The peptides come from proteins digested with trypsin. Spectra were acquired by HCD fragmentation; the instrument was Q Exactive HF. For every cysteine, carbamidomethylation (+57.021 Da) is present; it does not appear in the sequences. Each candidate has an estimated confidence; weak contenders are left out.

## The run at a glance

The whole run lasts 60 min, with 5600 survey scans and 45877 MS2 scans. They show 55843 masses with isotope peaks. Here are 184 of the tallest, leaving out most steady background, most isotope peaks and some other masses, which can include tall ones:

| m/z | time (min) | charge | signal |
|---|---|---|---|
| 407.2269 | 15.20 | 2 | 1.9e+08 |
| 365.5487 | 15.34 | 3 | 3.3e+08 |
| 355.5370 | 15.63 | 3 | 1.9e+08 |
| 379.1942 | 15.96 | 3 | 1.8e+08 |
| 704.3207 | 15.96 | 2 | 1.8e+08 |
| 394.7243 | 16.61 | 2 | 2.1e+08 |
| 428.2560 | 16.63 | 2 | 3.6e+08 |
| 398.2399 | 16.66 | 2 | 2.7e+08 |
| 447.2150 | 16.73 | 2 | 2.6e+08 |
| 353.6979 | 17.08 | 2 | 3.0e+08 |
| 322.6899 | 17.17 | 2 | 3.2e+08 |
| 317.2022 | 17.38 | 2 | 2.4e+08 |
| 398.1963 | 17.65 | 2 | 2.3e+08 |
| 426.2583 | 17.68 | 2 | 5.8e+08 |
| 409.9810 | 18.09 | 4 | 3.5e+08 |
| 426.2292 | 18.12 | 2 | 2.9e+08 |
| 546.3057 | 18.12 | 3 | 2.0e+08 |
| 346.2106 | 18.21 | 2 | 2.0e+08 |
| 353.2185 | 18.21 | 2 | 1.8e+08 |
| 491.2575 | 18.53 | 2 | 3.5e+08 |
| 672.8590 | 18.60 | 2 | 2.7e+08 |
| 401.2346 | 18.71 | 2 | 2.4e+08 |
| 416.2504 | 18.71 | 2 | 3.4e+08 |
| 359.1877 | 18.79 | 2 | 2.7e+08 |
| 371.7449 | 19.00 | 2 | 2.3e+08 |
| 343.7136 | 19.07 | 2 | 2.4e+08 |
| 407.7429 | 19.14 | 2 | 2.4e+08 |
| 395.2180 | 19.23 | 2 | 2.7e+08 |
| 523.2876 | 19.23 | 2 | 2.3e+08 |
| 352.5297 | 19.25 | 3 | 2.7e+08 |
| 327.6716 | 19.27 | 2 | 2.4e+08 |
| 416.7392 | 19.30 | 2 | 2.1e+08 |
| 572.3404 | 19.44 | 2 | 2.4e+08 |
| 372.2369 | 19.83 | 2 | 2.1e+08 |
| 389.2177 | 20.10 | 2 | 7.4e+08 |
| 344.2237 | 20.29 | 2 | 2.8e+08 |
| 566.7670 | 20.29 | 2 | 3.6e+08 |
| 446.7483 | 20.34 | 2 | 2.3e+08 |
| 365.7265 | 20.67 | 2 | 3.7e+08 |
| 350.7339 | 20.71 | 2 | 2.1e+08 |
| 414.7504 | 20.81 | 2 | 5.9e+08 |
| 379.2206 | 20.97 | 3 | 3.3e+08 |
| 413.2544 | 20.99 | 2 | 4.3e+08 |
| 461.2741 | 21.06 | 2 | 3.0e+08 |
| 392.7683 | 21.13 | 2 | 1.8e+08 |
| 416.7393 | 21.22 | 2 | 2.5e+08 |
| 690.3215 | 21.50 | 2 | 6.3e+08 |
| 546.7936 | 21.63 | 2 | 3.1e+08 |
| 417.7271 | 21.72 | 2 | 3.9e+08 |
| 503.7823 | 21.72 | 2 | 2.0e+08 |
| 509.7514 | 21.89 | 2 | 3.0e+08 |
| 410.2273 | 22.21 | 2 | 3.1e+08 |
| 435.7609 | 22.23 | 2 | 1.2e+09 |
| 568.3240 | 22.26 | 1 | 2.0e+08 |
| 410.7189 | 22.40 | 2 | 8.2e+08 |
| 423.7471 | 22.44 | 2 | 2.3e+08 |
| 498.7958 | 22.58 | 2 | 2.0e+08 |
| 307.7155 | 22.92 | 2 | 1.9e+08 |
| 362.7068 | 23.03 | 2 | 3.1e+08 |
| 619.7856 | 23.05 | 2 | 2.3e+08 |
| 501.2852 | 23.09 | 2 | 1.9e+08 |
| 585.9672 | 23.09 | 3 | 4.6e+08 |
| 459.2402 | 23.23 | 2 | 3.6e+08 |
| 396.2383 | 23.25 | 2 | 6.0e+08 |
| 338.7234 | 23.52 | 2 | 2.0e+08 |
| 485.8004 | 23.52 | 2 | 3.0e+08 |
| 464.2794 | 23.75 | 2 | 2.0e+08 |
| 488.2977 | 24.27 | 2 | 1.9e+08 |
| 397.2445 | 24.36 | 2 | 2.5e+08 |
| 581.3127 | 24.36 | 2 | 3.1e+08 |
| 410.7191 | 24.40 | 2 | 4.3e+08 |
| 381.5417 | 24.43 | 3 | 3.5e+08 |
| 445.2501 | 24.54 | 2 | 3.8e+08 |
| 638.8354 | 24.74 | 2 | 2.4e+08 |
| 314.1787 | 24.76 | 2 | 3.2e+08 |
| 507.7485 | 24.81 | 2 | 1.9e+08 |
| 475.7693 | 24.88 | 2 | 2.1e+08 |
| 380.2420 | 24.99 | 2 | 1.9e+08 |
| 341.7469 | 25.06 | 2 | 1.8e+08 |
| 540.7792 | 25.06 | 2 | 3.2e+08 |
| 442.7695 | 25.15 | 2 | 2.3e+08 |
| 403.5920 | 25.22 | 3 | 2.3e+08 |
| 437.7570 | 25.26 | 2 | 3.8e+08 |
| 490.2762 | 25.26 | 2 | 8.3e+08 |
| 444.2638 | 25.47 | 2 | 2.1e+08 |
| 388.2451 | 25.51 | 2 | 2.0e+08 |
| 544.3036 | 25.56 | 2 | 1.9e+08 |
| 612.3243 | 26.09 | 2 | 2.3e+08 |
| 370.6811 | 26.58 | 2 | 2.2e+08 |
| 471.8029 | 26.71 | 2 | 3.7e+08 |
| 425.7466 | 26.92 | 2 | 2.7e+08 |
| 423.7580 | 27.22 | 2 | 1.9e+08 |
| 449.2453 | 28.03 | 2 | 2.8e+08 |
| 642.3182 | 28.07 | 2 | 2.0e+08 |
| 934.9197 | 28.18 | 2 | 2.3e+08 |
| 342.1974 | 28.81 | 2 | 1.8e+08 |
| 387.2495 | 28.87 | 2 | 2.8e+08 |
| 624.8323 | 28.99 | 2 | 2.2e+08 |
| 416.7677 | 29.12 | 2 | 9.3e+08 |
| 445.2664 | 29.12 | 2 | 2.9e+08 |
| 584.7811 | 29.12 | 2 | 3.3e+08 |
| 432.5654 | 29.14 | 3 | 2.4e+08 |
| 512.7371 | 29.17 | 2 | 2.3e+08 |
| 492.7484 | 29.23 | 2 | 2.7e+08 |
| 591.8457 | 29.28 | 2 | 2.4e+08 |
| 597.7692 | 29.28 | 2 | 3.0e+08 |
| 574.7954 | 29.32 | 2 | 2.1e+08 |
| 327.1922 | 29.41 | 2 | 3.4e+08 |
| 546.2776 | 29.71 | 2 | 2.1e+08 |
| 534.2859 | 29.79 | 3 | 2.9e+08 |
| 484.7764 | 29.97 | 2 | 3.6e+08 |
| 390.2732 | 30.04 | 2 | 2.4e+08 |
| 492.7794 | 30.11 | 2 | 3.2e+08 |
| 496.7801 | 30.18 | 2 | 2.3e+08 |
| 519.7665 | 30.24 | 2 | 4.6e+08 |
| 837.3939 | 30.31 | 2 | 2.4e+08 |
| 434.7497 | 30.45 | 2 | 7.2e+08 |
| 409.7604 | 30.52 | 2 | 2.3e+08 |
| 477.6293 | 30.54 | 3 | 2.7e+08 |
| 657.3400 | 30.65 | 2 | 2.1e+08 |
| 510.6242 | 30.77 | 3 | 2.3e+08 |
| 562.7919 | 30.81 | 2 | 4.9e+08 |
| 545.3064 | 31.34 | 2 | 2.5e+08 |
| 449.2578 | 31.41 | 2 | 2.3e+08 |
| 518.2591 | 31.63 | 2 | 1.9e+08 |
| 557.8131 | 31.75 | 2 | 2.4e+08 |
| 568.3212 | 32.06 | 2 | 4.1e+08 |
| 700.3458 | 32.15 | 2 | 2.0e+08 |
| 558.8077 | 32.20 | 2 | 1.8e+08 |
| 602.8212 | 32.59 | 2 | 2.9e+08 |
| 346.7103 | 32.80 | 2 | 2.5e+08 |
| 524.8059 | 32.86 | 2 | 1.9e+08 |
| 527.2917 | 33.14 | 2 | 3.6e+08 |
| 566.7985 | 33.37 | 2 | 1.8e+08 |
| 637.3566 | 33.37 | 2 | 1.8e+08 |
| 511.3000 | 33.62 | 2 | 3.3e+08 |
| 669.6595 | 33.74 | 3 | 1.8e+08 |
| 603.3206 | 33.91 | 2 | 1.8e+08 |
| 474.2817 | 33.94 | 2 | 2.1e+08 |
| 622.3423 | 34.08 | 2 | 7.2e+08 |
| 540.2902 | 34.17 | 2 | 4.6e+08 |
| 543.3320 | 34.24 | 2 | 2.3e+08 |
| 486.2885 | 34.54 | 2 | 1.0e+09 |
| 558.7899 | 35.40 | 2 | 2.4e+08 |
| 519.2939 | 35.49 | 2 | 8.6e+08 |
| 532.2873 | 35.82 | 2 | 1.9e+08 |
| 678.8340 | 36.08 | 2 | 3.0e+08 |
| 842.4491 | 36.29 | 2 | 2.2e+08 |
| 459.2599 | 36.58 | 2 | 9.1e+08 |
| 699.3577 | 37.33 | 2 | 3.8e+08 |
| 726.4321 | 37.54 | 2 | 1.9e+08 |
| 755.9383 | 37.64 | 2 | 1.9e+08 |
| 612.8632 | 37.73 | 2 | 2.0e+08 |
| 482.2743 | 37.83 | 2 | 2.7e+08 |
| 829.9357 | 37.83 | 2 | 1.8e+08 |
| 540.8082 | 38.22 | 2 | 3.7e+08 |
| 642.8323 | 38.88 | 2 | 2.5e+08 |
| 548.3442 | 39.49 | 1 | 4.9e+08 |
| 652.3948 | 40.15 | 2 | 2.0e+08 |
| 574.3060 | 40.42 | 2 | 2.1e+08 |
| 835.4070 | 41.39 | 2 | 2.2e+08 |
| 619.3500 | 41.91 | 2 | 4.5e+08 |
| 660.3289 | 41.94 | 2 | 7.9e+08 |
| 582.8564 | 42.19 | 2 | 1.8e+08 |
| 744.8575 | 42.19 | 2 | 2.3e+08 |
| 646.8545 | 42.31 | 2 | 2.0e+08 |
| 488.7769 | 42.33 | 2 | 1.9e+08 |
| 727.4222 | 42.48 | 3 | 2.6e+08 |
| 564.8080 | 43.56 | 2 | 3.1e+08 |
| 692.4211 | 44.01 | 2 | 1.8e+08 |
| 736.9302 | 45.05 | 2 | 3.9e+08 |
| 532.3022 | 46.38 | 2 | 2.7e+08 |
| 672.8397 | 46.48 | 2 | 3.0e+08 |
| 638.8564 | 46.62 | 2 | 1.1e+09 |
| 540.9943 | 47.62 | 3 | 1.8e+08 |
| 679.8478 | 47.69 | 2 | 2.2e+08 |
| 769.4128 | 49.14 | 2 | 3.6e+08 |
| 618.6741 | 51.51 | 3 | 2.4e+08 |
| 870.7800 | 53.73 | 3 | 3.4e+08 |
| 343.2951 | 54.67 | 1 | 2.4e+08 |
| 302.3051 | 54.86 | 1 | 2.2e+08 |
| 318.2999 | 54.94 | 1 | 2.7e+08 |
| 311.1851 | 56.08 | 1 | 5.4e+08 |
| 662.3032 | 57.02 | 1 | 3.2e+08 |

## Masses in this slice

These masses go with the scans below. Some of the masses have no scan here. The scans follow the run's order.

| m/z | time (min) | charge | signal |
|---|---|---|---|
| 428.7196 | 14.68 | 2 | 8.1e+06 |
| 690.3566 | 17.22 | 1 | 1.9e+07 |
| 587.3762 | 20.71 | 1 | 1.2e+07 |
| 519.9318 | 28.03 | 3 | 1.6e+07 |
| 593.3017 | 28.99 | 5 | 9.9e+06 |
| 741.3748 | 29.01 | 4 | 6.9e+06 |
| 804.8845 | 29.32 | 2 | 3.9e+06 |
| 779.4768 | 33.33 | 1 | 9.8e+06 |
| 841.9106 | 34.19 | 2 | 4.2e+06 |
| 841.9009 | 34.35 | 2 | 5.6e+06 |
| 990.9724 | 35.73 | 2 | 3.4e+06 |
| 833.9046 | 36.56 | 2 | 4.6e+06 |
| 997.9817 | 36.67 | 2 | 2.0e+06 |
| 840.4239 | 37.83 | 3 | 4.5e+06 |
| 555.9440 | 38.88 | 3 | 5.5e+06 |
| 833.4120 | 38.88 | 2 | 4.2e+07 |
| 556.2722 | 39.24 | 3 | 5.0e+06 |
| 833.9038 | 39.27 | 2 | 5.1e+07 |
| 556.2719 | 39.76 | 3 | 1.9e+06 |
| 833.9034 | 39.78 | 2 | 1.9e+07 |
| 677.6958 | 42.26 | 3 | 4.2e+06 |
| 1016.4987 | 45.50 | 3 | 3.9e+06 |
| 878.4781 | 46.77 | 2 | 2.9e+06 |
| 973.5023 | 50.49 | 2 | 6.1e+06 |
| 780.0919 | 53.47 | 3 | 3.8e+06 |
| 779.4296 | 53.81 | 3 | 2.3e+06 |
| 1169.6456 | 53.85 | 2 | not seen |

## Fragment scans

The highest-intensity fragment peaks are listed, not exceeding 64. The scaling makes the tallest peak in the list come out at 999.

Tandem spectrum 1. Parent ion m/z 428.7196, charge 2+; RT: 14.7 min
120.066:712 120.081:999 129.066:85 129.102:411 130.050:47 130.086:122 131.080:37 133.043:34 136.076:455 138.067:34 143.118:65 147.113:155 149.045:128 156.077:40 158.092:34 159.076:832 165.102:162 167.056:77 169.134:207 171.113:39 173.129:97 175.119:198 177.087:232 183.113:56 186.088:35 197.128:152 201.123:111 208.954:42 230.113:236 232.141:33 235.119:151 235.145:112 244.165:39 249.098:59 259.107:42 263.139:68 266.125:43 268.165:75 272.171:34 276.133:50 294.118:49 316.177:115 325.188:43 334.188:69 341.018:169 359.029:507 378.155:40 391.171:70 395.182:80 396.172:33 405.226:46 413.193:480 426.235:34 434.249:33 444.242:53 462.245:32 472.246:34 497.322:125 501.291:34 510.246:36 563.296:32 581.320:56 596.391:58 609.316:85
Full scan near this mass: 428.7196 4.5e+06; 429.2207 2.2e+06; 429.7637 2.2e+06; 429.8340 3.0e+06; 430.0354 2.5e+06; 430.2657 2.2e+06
Top hit: FQHPVAGT
Conf.: confident
Ion assignments:
120.066,y1+
177.087,y2+
444.242,y5+
276.133,b2+
413.193,b3+
510.246,b4+
609.316,b5+
159.076,y2-H2O+
230.113,y3-H2O+
426.235,y5-H2O+
563.296,y6-H2O+
259.107,b2-NH3+
395.182,b3-H2O+
396.172,b3-NH3+
581.320,a5+
129.066,int. AG
143.118,int. VA-CO
169.134,int. PV-CO
171.113,int. VA
197.128,int. PV
235.119,int. HP
266.125,int. QH
268.165,int. PVA
325.188,int. PVAG
334.188,int. HPV
405.226,int. HPVA
462.245,int. QHPV
120.081,imm. F

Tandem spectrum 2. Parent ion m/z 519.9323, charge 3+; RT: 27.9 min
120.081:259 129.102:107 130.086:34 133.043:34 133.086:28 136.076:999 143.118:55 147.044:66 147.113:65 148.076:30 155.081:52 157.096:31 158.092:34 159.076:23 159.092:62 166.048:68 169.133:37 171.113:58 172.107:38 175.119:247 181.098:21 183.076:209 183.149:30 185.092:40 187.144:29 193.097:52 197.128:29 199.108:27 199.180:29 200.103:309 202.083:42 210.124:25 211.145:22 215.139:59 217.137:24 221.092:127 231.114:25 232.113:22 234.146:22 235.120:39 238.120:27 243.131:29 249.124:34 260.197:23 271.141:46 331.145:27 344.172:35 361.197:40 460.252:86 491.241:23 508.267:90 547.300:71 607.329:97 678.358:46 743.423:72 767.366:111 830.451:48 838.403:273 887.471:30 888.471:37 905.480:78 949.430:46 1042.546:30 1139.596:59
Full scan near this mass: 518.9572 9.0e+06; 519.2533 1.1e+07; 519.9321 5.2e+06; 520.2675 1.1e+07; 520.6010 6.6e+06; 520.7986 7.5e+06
Top hit: YGTPPHGGLAFGLDR
Conf.: confident
Ion assignments:
175.119,y1+
460.252,y4+
678.358,y6+
905.480,y9+
1042.546,y10+
1139.596,y11+
221.092,b2+
158.092,y1-NH3+
830.451,y8-H2O+
887.471,y9-H2O+
193.097,a2+
143.118,int. GL-CO
159.076,int. GT
171.113,int. GL
181.098,int. TP-H2O
199.108,int. TP
235.120,int. PH
120.081,imm. F
136.076,imm. Y
Looks chimeric with: AQACVFWR, charge 2, m/z 519.25; its peaks: b2+ 200.103, b3+ 271.141, y2+ 361.197, y3+ 508.267, y5+ 767.366, y6+ 838.403

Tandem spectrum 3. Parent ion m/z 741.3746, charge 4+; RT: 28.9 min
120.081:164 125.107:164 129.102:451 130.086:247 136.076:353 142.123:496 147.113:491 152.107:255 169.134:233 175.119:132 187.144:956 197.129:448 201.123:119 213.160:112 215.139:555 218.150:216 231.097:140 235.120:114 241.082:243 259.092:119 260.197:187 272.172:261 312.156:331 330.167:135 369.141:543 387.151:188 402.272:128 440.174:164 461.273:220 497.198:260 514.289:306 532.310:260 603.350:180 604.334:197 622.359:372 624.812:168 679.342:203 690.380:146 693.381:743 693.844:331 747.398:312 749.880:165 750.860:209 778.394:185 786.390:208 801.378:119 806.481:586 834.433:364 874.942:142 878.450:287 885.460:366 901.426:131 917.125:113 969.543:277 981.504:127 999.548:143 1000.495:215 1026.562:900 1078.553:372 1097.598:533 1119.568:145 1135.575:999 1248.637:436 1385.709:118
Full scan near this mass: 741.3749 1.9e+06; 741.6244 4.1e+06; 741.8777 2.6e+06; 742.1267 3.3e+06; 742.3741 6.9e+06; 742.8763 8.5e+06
Top hit: LTDPAANRFEVPHEHIGPFSGSAASNLK
Conf.: confident
Ion assignments:
147.113,y1+
260.197,y2+
461.273,y4+
532.310,y5+
603.350,y6+
690.380,y7+
747.398,y8+
834.433,y9+
981.504,y10+
1078.553,y11+
1135.575,y12+
1385.709,y14+
874.942,y17++
878.450,y25+++
215.139,b2+
330.167,b3+
129.102,y1-H2O+
130.086,y1-NH3+
197.129,b2-H2O+
312.156,b3-H2O+
187.144,a2+
235.120,int. PH
120.081,imm. F

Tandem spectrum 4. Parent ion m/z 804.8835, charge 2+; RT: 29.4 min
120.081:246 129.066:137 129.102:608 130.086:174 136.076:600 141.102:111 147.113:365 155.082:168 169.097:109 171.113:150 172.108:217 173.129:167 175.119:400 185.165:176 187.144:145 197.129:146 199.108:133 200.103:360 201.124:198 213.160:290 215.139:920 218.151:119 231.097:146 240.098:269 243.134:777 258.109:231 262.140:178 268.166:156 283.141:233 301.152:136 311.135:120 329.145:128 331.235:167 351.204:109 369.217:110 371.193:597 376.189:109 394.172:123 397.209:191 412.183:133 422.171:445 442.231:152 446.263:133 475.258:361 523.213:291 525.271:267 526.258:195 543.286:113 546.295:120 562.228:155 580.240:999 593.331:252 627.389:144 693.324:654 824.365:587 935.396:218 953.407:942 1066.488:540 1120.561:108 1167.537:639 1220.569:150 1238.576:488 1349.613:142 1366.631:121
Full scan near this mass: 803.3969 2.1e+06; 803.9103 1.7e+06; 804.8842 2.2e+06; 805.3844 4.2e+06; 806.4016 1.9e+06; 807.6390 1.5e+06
Top hit: LEQATLEMLGTCDK
Conf.: tentative
Close rivals: LEQATIEMLGTCDK (tentative)
Mass alone cannot separate the I and L versions.
Ion assignments, taking the likeliest candidate:
147.113,y1+
262.140,y2+
422.171,y3+
580.240,y5+
693.324,y6+
824.365,y7+
953.407,y8+
1066.488,y9+
1167.537,y10+
1238.576,y11+
1366.631,y12+
243.134,b2+
371.193,b3+
442.231,b4+
129.102,y1-H2O+
130.086,y1-NH3+
562.228,y5-H2O+
935.396,y8-H2O+
1220.569,y11-H2O+
1349.613,y12-NH3+
525.271,b5-H2O+
215.139,a2+
171.113,int. LG
172.108,int. QA-CO
200.103,int. QA
240.098,int. EQ-H2O
258.109,int. EQ
283.141,int. QAT-H2O
301.152,int. QAT
311.135,int. EQA-H2O
329.145,int. EQA

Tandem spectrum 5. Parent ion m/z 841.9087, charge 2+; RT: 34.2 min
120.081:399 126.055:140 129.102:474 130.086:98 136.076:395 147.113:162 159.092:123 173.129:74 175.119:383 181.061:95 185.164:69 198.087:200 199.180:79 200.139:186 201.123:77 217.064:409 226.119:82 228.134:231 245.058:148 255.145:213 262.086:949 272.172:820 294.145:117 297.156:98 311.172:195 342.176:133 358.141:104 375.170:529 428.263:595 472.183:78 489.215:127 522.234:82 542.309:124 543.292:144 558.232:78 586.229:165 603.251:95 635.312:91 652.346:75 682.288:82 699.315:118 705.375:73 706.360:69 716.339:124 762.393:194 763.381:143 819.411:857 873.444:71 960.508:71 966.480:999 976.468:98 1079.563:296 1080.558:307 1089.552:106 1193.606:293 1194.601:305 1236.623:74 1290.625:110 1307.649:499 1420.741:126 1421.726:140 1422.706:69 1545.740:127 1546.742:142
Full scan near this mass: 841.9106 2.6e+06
Top hit: M(+15.99)NLNNLFGGYNGVPR isolated at M+1
Conf.: confident
Ion assignments:
175.119,y1+
272.172,y2+
428.263,y4+
542.309,y5+
705.375,y6+
762.393,y7+
819.411,y8+
966.480,y9+
1079.563,y10+
1193.606,y11+
1307.649,y12+
1420.741,y13+
262.086,b2+
375.170,b3+
489.215,b4+
603.251,b5+
716.339,b6+
255.145,y2-NH3+
1290.625,y12-NH3+
198.087,b2-CH4SO+
245.058,b2-NH3+
311.172,b3-CH4SO+
358.141,b3-NH3+
472.183,b4-NH3+
586.229,b5-NH3+
652.346,b6-CH4SO+
699.315,b6-NH3+
200.139,int. NL-CO
228.134,int. NL
342.176,int. NLN
120.081,imm. F
136.076,imm. Y
1080.558,y10+ 13C
1194.601,y11+ 13C

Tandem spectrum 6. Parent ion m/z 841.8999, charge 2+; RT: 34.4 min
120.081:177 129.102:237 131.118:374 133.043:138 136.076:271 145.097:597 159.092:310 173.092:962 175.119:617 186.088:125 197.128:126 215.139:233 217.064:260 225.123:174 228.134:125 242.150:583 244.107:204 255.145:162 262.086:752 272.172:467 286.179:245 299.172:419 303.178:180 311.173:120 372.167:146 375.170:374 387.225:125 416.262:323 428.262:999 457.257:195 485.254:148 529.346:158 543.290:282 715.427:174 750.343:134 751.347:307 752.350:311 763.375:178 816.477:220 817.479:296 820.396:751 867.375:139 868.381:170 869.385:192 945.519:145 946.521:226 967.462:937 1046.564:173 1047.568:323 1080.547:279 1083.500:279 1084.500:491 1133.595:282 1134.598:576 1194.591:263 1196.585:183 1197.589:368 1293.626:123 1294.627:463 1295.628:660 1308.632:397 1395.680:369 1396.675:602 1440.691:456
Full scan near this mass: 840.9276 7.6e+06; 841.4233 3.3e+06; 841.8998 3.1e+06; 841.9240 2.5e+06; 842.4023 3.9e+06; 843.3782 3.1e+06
Top hit: M(+15.99)NLNNLFGGYN(+0.98)GVPR
Conf.: confident
Ion assignments:
175.119,y1+
272.172,y2+
428.262,y4+
543.290,y5+
763.375,y7+
820.396,y8+
967.462,y9+
1080.547,y10+
1194.591,y11+
1308.632,y12+
262.086,b2+
375.170,b3+
255.145,y2-NH3+
311.173,b3-CH4SO+
120.081,imm. F
136.076,imm. Y

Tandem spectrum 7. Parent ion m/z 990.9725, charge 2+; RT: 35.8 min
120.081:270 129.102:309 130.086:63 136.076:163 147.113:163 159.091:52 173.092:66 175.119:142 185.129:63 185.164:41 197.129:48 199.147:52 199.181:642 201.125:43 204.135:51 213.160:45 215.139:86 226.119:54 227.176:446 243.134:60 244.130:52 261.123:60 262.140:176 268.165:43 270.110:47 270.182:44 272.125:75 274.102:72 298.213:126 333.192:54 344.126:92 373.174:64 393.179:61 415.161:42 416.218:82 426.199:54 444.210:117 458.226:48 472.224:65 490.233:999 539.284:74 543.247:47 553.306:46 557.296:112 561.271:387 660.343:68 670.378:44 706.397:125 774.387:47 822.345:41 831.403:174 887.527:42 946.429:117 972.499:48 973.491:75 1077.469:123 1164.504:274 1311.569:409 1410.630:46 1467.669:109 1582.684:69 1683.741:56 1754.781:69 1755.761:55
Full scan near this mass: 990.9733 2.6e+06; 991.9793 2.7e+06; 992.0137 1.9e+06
Top hit: IIATDGVFSMDGNVAPMDK
Conf.: confident
Ion assignments:
147.113,y1+
262.140,y2+
393.179,y3+
490.233,y4+
561.271,y5+
660.343,y6+
774.387,y7+
831.403,y8+
946.429,y9+
1077.469,y10+
1164.504,y11+
1311.569,y12+
1410.630,y13+
1467.669,y14+
1582.684,y15+
1683.741,y16+
1754.781,y17+
227.176,b2+
298.213,b3+
670.378,b7+
129.102,y1-H2O+
130.086,y1-NH3+
244.130,y2-H2O+
472.224,y4-H2O+
199.181,a2+
173.092,int. AT
185.129,int. IA
268.165,int. VAP
272.125,int. DGV
274.102,int. TDG
344.126,int. PMD
373.174,int. TDGV
120.081,imm. F

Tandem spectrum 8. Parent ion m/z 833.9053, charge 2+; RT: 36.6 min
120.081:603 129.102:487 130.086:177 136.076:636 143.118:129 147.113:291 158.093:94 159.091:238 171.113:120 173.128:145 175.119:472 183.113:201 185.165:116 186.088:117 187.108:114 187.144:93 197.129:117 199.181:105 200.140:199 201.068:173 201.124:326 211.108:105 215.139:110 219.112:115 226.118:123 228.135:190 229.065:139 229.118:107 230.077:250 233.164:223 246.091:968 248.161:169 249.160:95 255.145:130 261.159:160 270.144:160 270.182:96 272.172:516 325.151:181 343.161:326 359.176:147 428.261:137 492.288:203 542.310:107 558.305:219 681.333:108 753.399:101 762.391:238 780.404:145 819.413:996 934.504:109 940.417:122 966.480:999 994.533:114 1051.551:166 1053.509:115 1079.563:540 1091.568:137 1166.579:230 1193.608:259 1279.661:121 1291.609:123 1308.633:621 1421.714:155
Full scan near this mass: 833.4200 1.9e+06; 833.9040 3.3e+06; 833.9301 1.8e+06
Compared with scan 6, this peptide measures about 15.99 Da lighter. Shared peaks include scan 6's y1+, y2+, y4+ and y12+. Moved by the same mass: scan 6's b2+ to 246.091, b3+ to 359.176.
Top hit: MNLN(+0.98)NLFGGYNGVPR
Conf.: confident
Ion assignments:
175.119,y1+
272.172,y2+
428.261,y4+
542.310,y5+
762.391,y7+
819.413,y8+
966.480,y9+
1079.563,y10+
1193.608,y11+
1308.633,y12+
1421.714,y13+
246.091,b2+
359.176,b3+
158.093,y1-NH3+
255.145,y2-NH3+
1291.609,y12-NH3+
229.065,b2-NH3+
197.129,int. VP
200.140,int. NL-CO
201.124,int. LN(+0.98)-CO
228.135,int. NL
229.118,int. LN(+0.98)
230.077,int. N(+0.98)N
233.164,int. LF-CO
261.159,int. LF
343.161,int. NLN(+0.98)
120.081,imm. F
136.076,imm. Y

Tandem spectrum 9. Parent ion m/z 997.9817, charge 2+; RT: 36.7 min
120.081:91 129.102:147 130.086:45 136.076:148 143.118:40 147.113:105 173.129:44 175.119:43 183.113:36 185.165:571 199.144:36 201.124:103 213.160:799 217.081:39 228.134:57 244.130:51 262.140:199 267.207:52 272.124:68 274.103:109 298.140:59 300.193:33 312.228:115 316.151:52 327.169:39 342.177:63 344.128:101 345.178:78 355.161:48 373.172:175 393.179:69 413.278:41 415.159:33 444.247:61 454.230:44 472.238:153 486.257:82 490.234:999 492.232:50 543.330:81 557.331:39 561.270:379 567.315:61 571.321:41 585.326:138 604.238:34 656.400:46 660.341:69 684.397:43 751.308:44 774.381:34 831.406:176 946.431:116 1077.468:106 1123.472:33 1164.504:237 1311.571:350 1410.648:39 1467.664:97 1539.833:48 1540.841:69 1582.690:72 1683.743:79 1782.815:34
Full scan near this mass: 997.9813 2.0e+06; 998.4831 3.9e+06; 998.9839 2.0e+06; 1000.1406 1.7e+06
Top hit: no peptide assigned

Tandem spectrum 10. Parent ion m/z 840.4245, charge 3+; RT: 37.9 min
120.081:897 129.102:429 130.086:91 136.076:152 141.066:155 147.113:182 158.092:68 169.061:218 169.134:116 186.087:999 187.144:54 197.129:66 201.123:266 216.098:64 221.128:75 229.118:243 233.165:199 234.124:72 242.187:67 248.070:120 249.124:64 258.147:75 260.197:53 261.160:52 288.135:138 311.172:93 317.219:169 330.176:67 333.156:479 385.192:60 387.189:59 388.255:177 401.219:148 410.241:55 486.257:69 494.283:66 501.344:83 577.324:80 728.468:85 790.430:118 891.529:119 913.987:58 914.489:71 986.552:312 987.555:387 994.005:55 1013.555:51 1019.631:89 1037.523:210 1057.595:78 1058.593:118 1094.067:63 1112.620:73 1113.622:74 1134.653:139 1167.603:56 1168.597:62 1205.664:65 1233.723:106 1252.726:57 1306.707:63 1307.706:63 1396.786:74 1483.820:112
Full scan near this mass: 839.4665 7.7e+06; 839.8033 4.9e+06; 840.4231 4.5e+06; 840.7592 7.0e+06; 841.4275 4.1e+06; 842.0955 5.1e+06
Top hit: ANFISCSQQSYVDKYNLLAGLK
Conf.: confident
Ion assignments:
147.113,y1+
260.197,y2+
317.219,y3+
388.255,y4+
501.344,y5+
728.468,y7+
891.529,y8+
1019.631,y9+
1134.653,y10+
1233.723,y11+
1396.786,y12+
1483.820,y13+
913.987,y16++
994.005,y17++
1037.523,y18++
1094.067,y19++
1167.603,y20++
186.087,b2+
333.156,b3+
129.102,y1-H2O+
130.086,y1-NH3+
242.187,y2-H2O+
169.061,b2-NH3+
158.092,a2+
201.123,int. IS
216.098,int. SQ
233.165,int. FI-CO
248.070,int. SC
261.160,int. FI
120.081,imm. F
136.076,imm. Y
914.489,y16++ 13C
Looks chimeric with: VETGVLKPGMVVTFAPVNVTTEVK, charge 3, m/z 839.13; its peaks: b2+ 229.118, b4+ 387.189, b5+ 486.257, y5+ 577.324, y7+ 790.430, y9+ 986.552, y10+ 1057.595

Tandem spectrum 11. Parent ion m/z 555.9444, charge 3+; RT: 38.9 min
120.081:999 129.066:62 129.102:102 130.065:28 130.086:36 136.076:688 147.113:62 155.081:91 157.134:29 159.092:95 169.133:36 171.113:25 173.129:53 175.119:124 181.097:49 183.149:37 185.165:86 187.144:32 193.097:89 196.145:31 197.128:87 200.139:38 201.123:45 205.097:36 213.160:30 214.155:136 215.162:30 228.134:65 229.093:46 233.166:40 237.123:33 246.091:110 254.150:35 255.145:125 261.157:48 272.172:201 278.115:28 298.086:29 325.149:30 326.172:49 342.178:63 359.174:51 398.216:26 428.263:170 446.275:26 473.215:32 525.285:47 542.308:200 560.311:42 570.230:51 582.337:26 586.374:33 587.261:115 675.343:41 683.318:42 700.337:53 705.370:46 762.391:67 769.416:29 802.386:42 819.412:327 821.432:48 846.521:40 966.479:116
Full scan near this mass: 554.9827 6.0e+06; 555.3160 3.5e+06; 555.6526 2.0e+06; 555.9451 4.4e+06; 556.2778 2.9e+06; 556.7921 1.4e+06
Against scan 8, this peptide measures about 0.98 Da lighter. Shared peaks include scan 8's b3+, y1+, y2+, y4+, y5+, y7+, y8+ and y9+.
Top hit: MNLNNLFGGYNGVPR
Conf.: confident
Ion assignments:
175.119,y1+
272.172,y2+
428.263,y4+
542.308,y5+
705.370,y6+
762.391,y7+
819.412,y8+
966.479,y9+
246.091,b2+
359.174,b3+
473.215,b4+
587.261,b5+
255.145,y2-NH3+
802.386,y8-NH3+
570.230,b5-NH3+
683.318,b6-NH3+
169.133,int. VP-CO
197.128,int. VP
200.139,int. NL-CO
205.097,int. FG
228.134,int. NL
229.093,int. NN
254.150,int. GVP
278.115,int. YN
342.178,int. NLN
120.081,imm. F
136.076,imm. Y

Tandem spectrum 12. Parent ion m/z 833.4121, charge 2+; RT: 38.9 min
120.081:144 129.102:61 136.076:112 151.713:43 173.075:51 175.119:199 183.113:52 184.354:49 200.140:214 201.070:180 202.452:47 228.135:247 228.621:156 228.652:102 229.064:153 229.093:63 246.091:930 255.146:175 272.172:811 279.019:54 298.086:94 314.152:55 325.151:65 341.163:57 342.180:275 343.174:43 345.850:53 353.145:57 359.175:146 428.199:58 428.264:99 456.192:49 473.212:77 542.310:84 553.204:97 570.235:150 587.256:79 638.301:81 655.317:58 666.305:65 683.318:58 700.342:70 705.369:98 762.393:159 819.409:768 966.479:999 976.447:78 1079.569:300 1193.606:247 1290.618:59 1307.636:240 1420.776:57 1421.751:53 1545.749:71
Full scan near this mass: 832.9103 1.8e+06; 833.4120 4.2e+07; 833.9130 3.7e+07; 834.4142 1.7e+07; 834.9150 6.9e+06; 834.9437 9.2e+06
The same neutral mass as scan 11, at another charge and at about the same time. Recurring here: that scan's y1+, y2+, y4+, y5+, y6+, y7+, y8+ and y9+.
Top hit: MNLNNLFGGYNGVPR
Conf.: confident
Ion assignments:
175.119,y1+
272.172,y2+
428.264,y4+
542.310,y5+
705.369,y6+
762.393,y7+
819.409,y8+
966.479,y9+
1079.569,y10+
1193.606,y11+
1307.636,y12+
246.091,b2+
359.175,b3+
473.212,b4+
587.256,b5+
700.342,b6+
255.146,y2-NH3+
1290.618,y12-NH3+
229.064,b2-NH3+
341.163,b3-H2O+
456.192,b4-NH3+
570.235,b5-NH3+
683.318,b6-NH3+
200.140,int. NL-CO
228.135,int. NL
229.093,int. NN
342.180,int. NLN
120.081,imm. F
136.076,imm. Y

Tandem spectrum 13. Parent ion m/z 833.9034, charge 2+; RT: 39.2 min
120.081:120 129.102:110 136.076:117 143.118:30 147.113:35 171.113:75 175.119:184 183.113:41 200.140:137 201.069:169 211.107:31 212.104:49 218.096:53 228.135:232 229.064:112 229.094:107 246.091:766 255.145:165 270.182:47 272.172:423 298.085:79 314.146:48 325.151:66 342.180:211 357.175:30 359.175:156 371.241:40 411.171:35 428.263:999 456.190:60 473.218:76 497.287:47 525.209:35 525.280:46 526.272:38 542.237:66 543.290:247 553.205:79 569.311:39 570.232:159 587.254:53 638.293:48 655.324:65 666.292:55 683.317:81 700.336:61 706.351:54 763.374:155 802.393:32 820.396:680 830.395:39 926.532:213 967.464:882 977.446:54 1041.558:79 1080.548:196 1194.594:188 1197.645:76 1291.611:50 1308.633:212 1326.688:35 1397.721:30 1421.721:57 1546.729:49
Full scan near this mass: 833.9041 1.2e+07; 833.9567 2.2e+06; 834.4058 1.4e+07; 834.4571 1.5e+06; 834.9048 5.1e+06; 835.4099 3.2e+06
Same precursor as scan 8, but 3 min later. A modification may sit on another residue here, which would move the fragments between the two sites. The peaks in common include that scan's b2+, b3+, y1+, y2+, y4+, y12+ and y13+.
Top hit: MNLNNLFGGYN(+0.98)GVPR
Conf.: confident
Ion assignments:
175.119,y1+
272.172,y2+
371.241,y3+
428.263,y4+
543.290,y5+
706.351,y6+
763.374,y7+
820.396,y8+
967.464,y9+
1080.548,y10+
1194.594,y11+
1308.633,y12+
1421.721,y13+
246.091,b2+
359.175,b3+
473.218,b4+
255.145,y2-NH3+
1291.611,y12-NH3+
229.064,b2-NH3+
456.190,b4-NH3+
570.232,b5-NH3+
683.317,b6-NH3+
830.395,b7-NH3+
218.096,a2+
200.140,int. NL-CO
228.135,int. NL
229.094,int. NN
342.180,int. NLN
120.081,imm. F
136.076,imm. Y

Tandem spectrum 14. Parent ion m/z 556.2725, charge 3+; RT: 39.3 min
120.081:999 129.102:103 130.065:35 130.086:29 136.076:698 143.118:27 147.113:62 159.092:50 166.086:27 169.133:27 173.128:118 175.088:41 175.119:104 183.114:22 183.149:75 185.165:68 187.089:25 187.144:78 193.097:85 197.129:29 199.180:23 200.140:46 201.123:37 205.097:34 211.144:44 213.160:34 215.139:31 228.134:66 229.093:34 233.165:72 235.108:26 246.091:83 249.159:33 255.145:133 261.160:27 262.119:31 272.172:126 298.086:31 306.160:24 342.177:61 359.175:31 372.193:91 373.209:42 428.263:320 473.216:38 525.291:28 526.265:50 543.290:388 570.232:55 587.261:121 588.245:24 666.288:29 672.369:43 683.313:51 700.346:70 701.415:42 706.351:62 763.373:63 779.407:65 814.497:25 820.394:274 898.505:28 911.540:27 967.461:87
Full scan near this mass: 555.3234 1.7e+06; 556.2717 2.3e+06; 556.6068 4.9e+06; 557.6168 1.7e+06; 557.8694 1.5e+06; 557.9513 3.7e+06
Same neutral mass as scan 8, at another charge, but 3 min later. A modification may sit on another residue here, which would move the fragments between the two sites. Shared peaks include that scan's b2+, b3+, y1+, y2+ and y4+.
Top hit: MNLNNLFGGYN(+0.98)GVPR
Conf.: confident
Ion assignments:
175.119,y1+
272.172,y2+
428.263,y4+
543.290,y5+
706.351,y6+
763.373,y7+
820.394,y8+
967.461,y9+
246.091,b2+
359.175,b3+
473.216,b4+
587.261,b5+
700.346,b6+
255.145,y2-NH3+
526.265,y5-NH3+
570.232,b5-NH3+
683.313,b6-NH3+
169.133,int. VP-CO
197.129,int. VP
200.140,int. NL-CO
205.097,int. FG
228.134,int. NL
229.093,int. NN
233.165,int. LF-CO
261.160,int. LF
262.119,int. FGG
342.177,int. NLN
120.081,imm. F
136.076,imm. Y

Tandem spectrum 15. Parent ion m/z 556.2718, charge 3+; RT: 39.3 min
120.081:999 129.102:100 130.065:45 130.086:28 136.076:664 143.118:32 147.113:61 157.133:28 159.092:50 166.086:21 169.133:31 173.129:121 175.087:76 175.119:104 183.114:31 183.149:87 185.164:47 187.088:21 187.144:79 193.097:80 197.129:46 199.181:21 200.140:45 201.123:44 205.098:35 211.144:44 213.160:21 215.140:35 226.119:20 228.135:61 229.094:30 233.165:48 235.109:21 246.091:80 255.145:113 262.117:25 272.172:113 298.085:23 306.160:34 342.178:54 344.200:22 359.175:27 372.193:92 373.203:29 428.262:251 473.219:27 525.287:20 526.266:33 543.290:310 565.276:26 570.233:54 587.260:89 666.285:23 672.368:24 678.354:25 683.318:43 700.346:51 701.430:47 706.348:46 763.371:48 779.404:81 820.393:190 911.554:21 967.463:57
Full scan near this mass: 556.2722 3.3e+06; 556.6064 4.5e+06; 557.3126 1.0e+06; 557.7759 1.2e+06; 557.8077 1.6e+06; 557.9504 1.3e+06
The same neutral mass as scan 13, in a different charge state and at about the same time. Shared peaks include scan 13's y1+, y2+, y4+, y5+, y6+, y7+, y8+ and y9+.
Top hit: MNLNNLFGGYN(+0.98)GVPR
Conf.: confident
Ion assignments:
175.119,y1+
272.172,y2+
428.262,y4+
543.290,y5+
706.348,y6+
763.371,y7+
820.393,y8+
967.463,y9+
246.091,b2+
359.175,b3+
473.219,b4+
587.260,b5+
700.346,b6+
255.145,y2-NH3+
526.266,y5-NH3+
570.233,b5-NH3+
683.318,b6-NH3+
169.133,int. VP-CO
197.129,int. VP
200.140,int. NL-CO
205.098,int. FG
228.135,int. NL
229.094,int. NN
262.117,int. FGG
342.178,int. NLN
120.081,imm. F
136.076,imm. Y

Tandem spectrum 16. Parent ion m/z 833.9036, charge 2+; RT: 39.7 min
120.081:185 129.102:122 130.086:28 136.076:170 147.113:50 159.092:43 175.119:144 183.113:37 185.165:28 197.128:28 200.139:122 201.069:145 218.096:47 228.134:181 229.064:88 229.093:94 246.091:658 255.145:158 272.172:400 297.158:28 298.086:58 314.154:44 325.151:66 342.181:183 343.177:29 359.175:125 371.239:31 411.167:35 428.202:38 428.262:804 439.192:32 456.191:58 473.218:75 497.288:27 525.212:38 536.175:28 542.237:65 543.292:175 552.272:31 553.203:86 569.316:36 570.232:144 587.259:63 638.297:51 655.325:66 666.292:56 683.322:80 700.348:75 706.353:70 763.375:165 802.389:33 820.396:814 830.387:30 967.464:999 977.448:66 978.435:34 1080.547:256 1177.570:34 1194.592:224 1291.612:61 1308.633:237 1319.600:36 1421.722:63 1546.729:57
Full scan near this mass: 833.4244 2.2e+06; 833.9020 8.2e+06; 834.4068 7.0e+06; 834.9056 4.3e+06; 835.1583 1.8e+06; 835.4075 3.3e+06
Same precursor as scan 13. The peaks in common include scan 13's y6+, y7+, y8+, y9+, y10+, y11+, y12+ and y13+.
Top hit: MNLNNLFGGYN(+0.98)GVPR
Conf.: confident
Ion assignments:
175.119,y1+
272.172,y2+
371.239,y3+
428.262,y4+
543.292,y5+
706.353,y6+
763.375,y7+
820.396,y8+
967.464,y9+
1080.547,y10+
1194.592,y11+
1308.633,y12+
1421.722,y13+
246.091,b2+
359.175,b3+
473.218,b4+
587.259,b5+
700.348,b6+
255.145,y2-NH3+
1177.570,y11-NH3+
1291.612,y12-NH3+
229.064,b2-NH3+
456.191,b4-NH3+
570.232,b5-NH3+
683.322,b6-NH3+
830.387,b7-NH3+
218.096,a2+
197.128,int. VP
200.139,int. NL-CO
228.134,int. NL
229.093,int. NN
342.181,int. NLN
120.081,imm. F
136.076,imm. Y

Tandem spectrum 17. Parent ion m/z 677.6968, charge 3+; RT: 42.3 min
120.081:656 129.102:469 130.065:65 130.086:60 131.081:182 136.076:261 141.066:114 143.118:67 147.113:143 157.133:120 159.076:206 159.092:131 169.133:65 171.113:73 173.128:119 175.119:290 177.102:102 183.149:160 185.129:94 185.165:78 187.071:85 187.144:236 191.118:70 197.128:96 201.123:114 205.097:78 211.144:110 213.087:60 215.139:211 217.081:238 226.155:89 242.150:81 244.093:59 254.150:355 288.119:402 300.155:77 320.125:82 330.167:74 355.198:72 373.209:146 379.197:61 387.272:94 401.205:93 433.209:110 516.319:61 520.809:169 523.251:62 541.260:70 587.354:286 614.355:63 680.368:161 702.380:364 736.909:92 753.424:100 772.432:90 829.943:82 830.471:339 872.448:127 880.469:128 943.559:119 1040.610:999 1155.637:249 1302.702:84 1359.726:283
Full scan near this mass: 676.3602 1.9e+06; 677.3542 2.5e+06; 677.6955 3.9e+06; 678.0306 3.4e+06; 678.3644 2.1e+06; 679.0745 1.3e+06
Top hit: GTITDALGFDPLKDAEVLR
Conf.: confident
Ion assignments:
175.119,y1+
387.272,y3+
516.319,y4+
587.354,y5+
702.380,y6+
830.471,y7+
943.559,y8+
1040.610,y9+
520.809,y9++
1155.637,y10+
1302.702,y11+
1359.726,y12+
680.368,y12++
736.909,y13++
772.432,y14++
829.943,y15++
880.469,y16++
159.076,b2+
373.209,b4+
872.448,b17++
141.066,b2-H2O+
254.150,b3-H2O+
355.198,b4-H2O+
541.260,b6-H2O+
131.081,a2+
143.118,int. LG-CO
157.133,int. AL-CO
171.113,int. LG
177.102,int. GF-CO
183.149,int. PL-CO
185.129,int. AL
187.071,int. DA
187.144,int. TI-CO
197.128,int. TI-H2O
205.097,int. GF
211.144,int. PL
213.087,int. DP
215.139,int. TI
217.081,int. TD
242.150,int. ALG
288.119,int. TDA
300.155,int. DAL
320.125,int. GFD
330.167,int. ITD
401.205,int. ITDA
433.209,int. LGFD
120.081,imm. F

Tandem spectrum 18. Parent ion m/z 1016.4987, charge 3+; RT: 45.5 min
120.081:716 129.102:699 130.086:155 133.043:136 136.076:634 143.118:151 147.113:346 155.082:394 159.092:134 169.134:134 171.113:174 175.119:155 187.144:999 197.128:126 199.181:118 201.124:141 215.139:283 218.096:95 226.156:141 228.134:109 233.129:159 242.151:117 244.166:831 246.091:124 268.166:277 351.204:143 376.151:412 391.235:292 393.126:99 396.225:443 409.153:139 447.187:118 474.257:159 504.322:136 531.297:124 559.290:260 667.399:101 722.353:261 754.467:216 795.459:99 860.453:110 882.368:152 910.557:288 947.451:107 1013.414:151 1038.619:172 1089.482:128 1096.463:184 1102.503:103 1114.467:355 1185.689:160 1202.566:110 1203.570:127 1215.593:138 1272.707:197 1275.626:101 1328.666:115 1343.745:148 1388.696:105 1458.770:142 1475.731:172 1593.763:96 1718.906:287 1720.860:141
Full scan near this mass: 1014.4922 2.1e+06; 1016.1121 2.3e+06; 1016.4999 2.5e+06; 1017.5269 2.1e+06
Top hit: TIPGLQYYCMTPYDASFQGVHILFPK isolated at M+1
Conf.: confident
Ion assignments:
147.113,y1+
244.166,y2+
391.235,y3+
504.322,y4+
754.467,y6+
910.557,y8+
1038.619,y9+
1185.689,y10+
1272.707,y11+
1343.745,y12+
1458.770,y13+
1718.906,y15+
215.139,b2+
129.102,y1-H2O+
130.086,y1-NH3+
226.156,y2-H2O+
197.128,b2-H2O+
351.204,b4-H2O+
187.144,a2+
143.118,int. GL-CO
155.082,int. PG
171.113,int. GL
242.151,int. LQ
268.166,int. IPG
376.151,int. PYD
393.126,int. CMT
396.225,int. PGLQ
447.187,int. PYDA
559.290,int. PGLQY
722.353,int. PGLQYY
120.081,imm. F
133.043,imm. C(cam)
136.076,imm. Y

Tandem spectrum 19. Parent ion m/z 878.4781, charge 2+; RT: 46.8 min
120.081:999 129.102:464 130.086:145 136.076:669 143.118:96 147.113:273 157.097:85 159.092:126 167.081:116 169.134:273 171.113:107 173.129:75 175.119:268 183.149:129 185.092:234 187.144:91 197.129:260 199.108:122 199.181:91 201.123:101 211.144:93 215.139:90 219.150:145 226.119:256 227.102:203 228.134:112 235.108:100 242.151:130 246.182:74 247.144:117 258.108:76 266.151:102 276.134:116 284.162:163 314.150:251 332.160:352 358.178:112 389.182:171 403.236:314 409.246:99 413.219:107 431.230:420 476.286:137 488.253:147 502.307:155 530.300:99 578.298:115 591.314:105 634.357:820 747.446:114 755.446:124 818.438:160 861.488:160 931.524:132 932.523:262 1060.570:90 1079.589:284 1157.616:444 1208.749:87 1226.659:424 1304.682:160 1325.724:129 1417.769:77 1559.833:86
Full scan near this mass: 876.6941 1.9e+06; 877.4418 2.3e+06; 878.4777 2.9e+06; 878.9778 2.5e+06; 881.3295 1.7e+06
Top hit: VPSFVFFANLPQYVK
Conf.: confident
Ion assignments:
147.113,y1+
246.182,y2+
409.246,y3+
634.357,y5+
747.446,y6+
861.488,y7+
932.523,y8+
1079.589,y9+
1226.659,y10+
1325.724,y11+
1559.833,y13+
197.129,b2+
284.162,b3+
431.230,b4+
530.300,b5+
129.102,y1-H2O+
130.086,y1-NH3+
266.151,b3-H2O+
413.219,b4-H2O+
169.134,a2+
403.236,a4+
502.307,a5+
157.097,int. PS-CO
167.081,int. PS-H2O
183.149,int. LP-CO
185.092,int. PS
211.144,int. LP
219.150,int. FV-CO
226.119,int. PQ
228.134,int. NL
235.108,int. SF
247.144,int. FV
314.150,int. PSF-H2O
332.160,int. PSF
389.182,int. PQY
488.253,int. PQYV
578.298,int. PSFVF
120.081,imm. F
136.076,imm. Y

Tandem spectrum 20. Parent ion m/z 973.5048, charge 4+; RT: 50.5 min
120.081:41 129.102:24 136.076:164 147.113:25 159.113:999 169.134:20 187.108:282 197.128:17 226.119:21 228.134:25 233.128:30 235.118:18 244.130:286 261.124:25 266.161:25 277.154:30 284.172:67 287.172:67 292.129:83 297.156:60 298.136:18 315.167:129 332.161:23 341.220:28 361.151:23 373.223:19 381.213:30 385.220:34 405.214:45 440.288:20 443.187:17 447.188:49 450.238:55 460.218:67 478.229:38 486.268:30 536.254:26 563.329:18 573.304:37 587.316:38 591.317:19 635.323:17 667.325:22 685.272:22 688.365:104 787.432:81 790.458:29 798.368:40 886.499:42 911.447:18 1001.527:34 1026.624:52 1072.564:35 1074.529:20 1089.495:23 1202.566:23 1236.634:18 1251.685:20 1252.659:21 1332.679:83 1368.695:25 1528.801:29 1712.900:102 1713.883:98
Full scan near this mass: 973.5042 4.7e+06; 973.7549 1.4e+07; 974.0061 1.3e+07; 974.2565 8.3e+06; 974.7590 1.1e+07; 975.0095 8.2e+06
Top hit: SVGAYLMVDMAHIAGLVAAGLHPSPVPYADVVTTTTHK isolated at M+1
Conf.: confident
Ion assignments:
147.113,y1+
284.172,y2+
385.220,y3+
486.268,y4+
587.316,y5+
688.365,y6+
787.432,y7+
886.499,y8+
1001.527,y9+
1072.564,y10+
1332.679,y12+
1528.801,y14+
1712.900,y16+
187.108,b2+
244.130,b3+
315.167,b4+
478.229,b5+
591.317,b6+
129.102,y1-H2O+
266.161,y2-H2O+
226.119,b3-H2O+
297.156,b4-H2O+
460.218,b5-H2O+
573.304,b6-H2O+
159.113,a2+
287.172,a4+
450.238,a5+
169.134,int. PV-CO
197.128,int. PV
228.134,int. VGA
233.128,int. PY-CO
235.118,int. HP
261.124,int. PY
277.154,int. YL
292.129,int. GAY
332.161,int. PYA
341.220,int. AGLV
381.213,int. PSPV
405.214,int. GAYL
447.188,int. PYAD
136.076,imm. Y

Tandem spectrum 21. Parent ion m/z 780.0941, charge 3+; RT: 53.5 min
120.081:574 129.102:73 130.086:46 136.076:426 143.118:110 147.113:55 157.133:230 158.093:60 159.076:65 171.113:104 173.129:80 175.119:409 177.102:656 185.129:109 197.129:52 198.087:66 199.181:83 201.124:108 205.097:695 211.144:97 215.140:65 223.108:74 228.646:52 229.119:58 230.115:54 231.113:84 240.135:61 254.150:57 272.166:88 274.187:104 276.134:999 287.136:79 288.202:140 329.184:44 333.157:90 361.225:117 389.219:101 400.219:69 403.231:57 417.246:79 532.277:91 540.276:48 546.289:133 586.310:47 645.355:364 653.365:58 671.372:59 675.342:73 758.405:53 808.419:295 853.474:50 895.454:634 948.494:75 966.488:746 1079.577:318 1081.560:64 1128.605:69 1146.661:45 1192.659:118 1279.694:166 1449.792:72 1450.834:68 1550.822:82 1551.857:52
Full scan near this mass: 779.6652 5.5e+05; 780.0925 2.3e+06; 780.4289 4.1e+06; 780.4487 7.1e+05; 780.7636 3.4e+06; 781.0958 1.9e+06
Top hit: GFAIGSAALTGLALLASYIEEIR isolated at M+2
Conf.: leaning
Ion assignments:
175.119,y1+
288.202,y2+
417.246,y3+
546.289,y4+
205.097,b2+
276.134,b3+
389.219,b4+
675.342,b8+
158.093,y1-NH3+
400.219,y3-NH3+
177.102,a2+
361.225,a4+
143.118,int. IG-CO
157.133,int. AI-CO
159.076,int. SA
171.113,int. IG
185.129,int. AI
197.129,int. LT-H2O
215.140,int. LT
230.115,int. SAA
287.136,int. GSAA
329.184,int. AIGS
120.081,imm. F
136.076,imm. Y

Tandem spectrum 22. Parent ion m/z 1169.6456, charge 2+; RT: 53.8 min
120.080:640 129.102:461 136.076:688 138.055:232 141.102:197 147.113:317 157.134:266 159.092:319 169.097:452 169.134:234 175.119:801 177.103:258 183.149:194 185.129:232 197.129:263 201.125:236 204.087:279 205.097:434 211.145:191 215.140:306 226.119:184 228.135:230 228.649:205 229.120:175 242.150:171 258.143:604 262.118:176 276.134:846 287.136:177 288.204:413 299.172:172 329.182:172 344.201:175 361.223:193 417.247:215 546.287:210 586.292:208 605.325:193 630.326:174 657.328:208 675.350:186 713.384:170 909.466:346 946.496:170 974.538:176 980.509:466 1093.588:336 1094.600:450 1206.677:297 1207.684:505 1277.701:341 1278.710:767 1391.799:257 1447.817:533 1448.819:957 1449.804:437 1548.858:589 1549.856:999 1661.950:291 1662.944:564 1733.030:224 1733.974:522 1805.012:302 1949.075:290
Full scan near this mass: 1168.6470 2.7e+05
Top hit: GFAIGSAALTGLALLASYIEEIR isolated at M+2
Conf.: confident
Ion assignments:
175.119,y1+
288.204,y2+
417.247,y3+
546.287,y4+
909.466,y7+
980.509,y8+
1093.588,y9+
1206.677,y10+
1277.701,y11+
1447.817,y13+
1548.858,y14+
1661.950,y15+
974.538,y19++
205.097,b2+
276.134,b3+
675.350,b8+
946.496,b11+
586.292,b7-H2O+
657.328,b8-H2O+
177.103,a2+
242.150,int. AIG
258.143,int. IGS
287.136,int. GSAA
329.182,int. AIGS
120.080,imm. F
136.076,imm. Y
1094.600,y9+ 13C
1207.684,y10+ 13C
1278.710,y11+ 13C
1448.819,y13+ 13C
1549.856,y14+ 13C
1662.944,y15+ 13C

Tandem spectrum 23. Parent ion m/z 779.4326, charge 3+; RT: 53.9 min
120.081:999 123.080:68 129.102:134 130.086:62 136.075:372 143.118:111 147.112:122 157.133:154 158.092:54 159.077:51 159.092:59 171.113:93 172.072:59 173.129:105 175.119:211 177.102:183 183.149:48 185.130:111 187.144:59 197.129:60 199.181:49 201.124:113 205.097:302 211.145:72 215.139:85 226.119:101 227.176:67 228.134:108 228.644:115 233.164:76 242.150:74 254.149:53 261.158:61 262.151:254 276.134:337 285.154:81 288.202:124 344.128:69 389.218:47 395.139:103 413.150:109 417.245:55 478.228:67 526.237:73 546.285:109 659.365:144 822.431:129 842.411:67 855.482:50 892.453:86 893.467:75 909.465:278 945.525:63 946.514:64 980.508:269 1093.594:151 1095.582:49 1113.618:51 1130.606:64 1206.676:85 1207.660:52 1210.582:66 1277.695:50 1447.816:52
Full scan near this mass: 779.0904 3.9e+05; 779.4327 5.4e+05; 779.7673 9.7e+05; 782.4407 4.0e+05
Top hit: GFAIGSAALTGLALLASYIEEIR
Conf.: confident
Ion assignments:
175.119,y1+
288.202,y2+
417.245,y3+
546.285,y4+
659.365,y5+
822.431,y6+
909.465,y7+
980.508,y8+
1093.594,y9+
1206.676,y10+
1277.695,y11+
1447.816,y13+
205.097,b2+
276.134,b3+
389.218,b4+
946.514,b11+
1130.606,b13+
158.092,y1-NH3+
892.453,y7-NH3+
177.102,a2+
143.118,int. IG-CO
157.133,int. AI-CO
159.077,int. SA
171.113,int. IG
185.130,int. AI
187.144,int. LT-CO
197.129,int. LT-H2O
199.181,int. LL-CO
215.139,int. LT
227.176,int. LL
242.150,int. AIG
120.081,imm. F
136.075,imm. Y

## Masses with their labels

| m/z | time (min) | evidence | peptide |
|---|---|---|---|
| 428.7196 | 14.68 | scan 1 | FQHPVAGT |
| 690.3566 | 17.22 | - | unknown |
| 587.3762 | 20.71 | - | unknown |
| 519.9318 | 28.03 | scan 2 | YGTPPHGGLAFGLDR |
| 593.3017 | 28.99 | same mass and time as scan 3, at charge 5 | LTDPAANRFEVPHEHIGPFSGSAASNLK |
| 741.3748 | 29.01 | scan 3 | LTDPAANRFEVPHEHIGPFSGSAASNLK |
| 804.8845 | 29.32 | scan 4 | LEQATLEMLGTCDK (I or L uncertain) |
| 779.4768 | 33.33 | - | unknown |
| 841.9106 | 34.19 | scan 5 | M(+15.99)NLNNLFGGYNGVPR isolated at M+1 |
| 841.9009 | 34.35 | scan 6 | M(+15.99)NLNNLFGGYN(+0.98)GVPR |
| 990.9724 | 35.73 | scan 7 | IIATDGVFSMDGNVAPMDK |
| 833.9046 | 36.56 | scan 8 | MNLN(+0.98)NLFGGYNGVPR |
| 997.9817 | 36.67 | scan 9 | unknown |
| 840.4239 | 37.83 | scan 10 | ANFISCSQQSYVDKYNLLAGLK |
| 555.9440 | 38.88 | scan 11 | MNLNNLFGGYNGVPR |
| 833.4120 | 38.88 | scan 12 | MNLNNLFGGYNGVPR |
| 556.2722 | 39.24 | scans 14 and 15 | MNLNNLFGGYN(+0.98)GVPR |
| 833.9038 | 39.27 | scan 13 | MNLNNLFGGYN(+0.98)GVPR |
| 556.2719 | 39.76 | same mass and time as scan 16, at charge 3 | MNLNNLFGGYN(+0.98)GVPR |
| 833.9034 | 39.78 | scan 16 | MNLNNLFGGYN(+0.98)GVPR |
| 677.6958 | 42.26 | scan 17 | GTITDALGFDPLKDAEVLR |
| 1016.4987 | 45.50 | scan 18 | TIPGLQYYCMTPYDASFQGVHILFPK isolated at M+1 |
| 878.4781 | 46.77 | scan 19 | VPSFVFFANLPQYVK |
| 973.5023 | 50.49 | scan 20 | SVGAYLMVDMAHIAGLVAAGLHPSPVPYADVVTTTTHK isolated at M+1 |
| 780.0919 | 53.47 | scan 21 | GFAIGSAALTGLALLASYIEEIR isolated at M+2 (uncertain) |
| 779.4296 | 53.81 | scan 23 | GFAIGSAALTGLALLASYIEEIR |
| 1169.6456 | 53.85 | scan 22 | GFAIGSAALTGLALLASYIEEIR isolated at M+2 |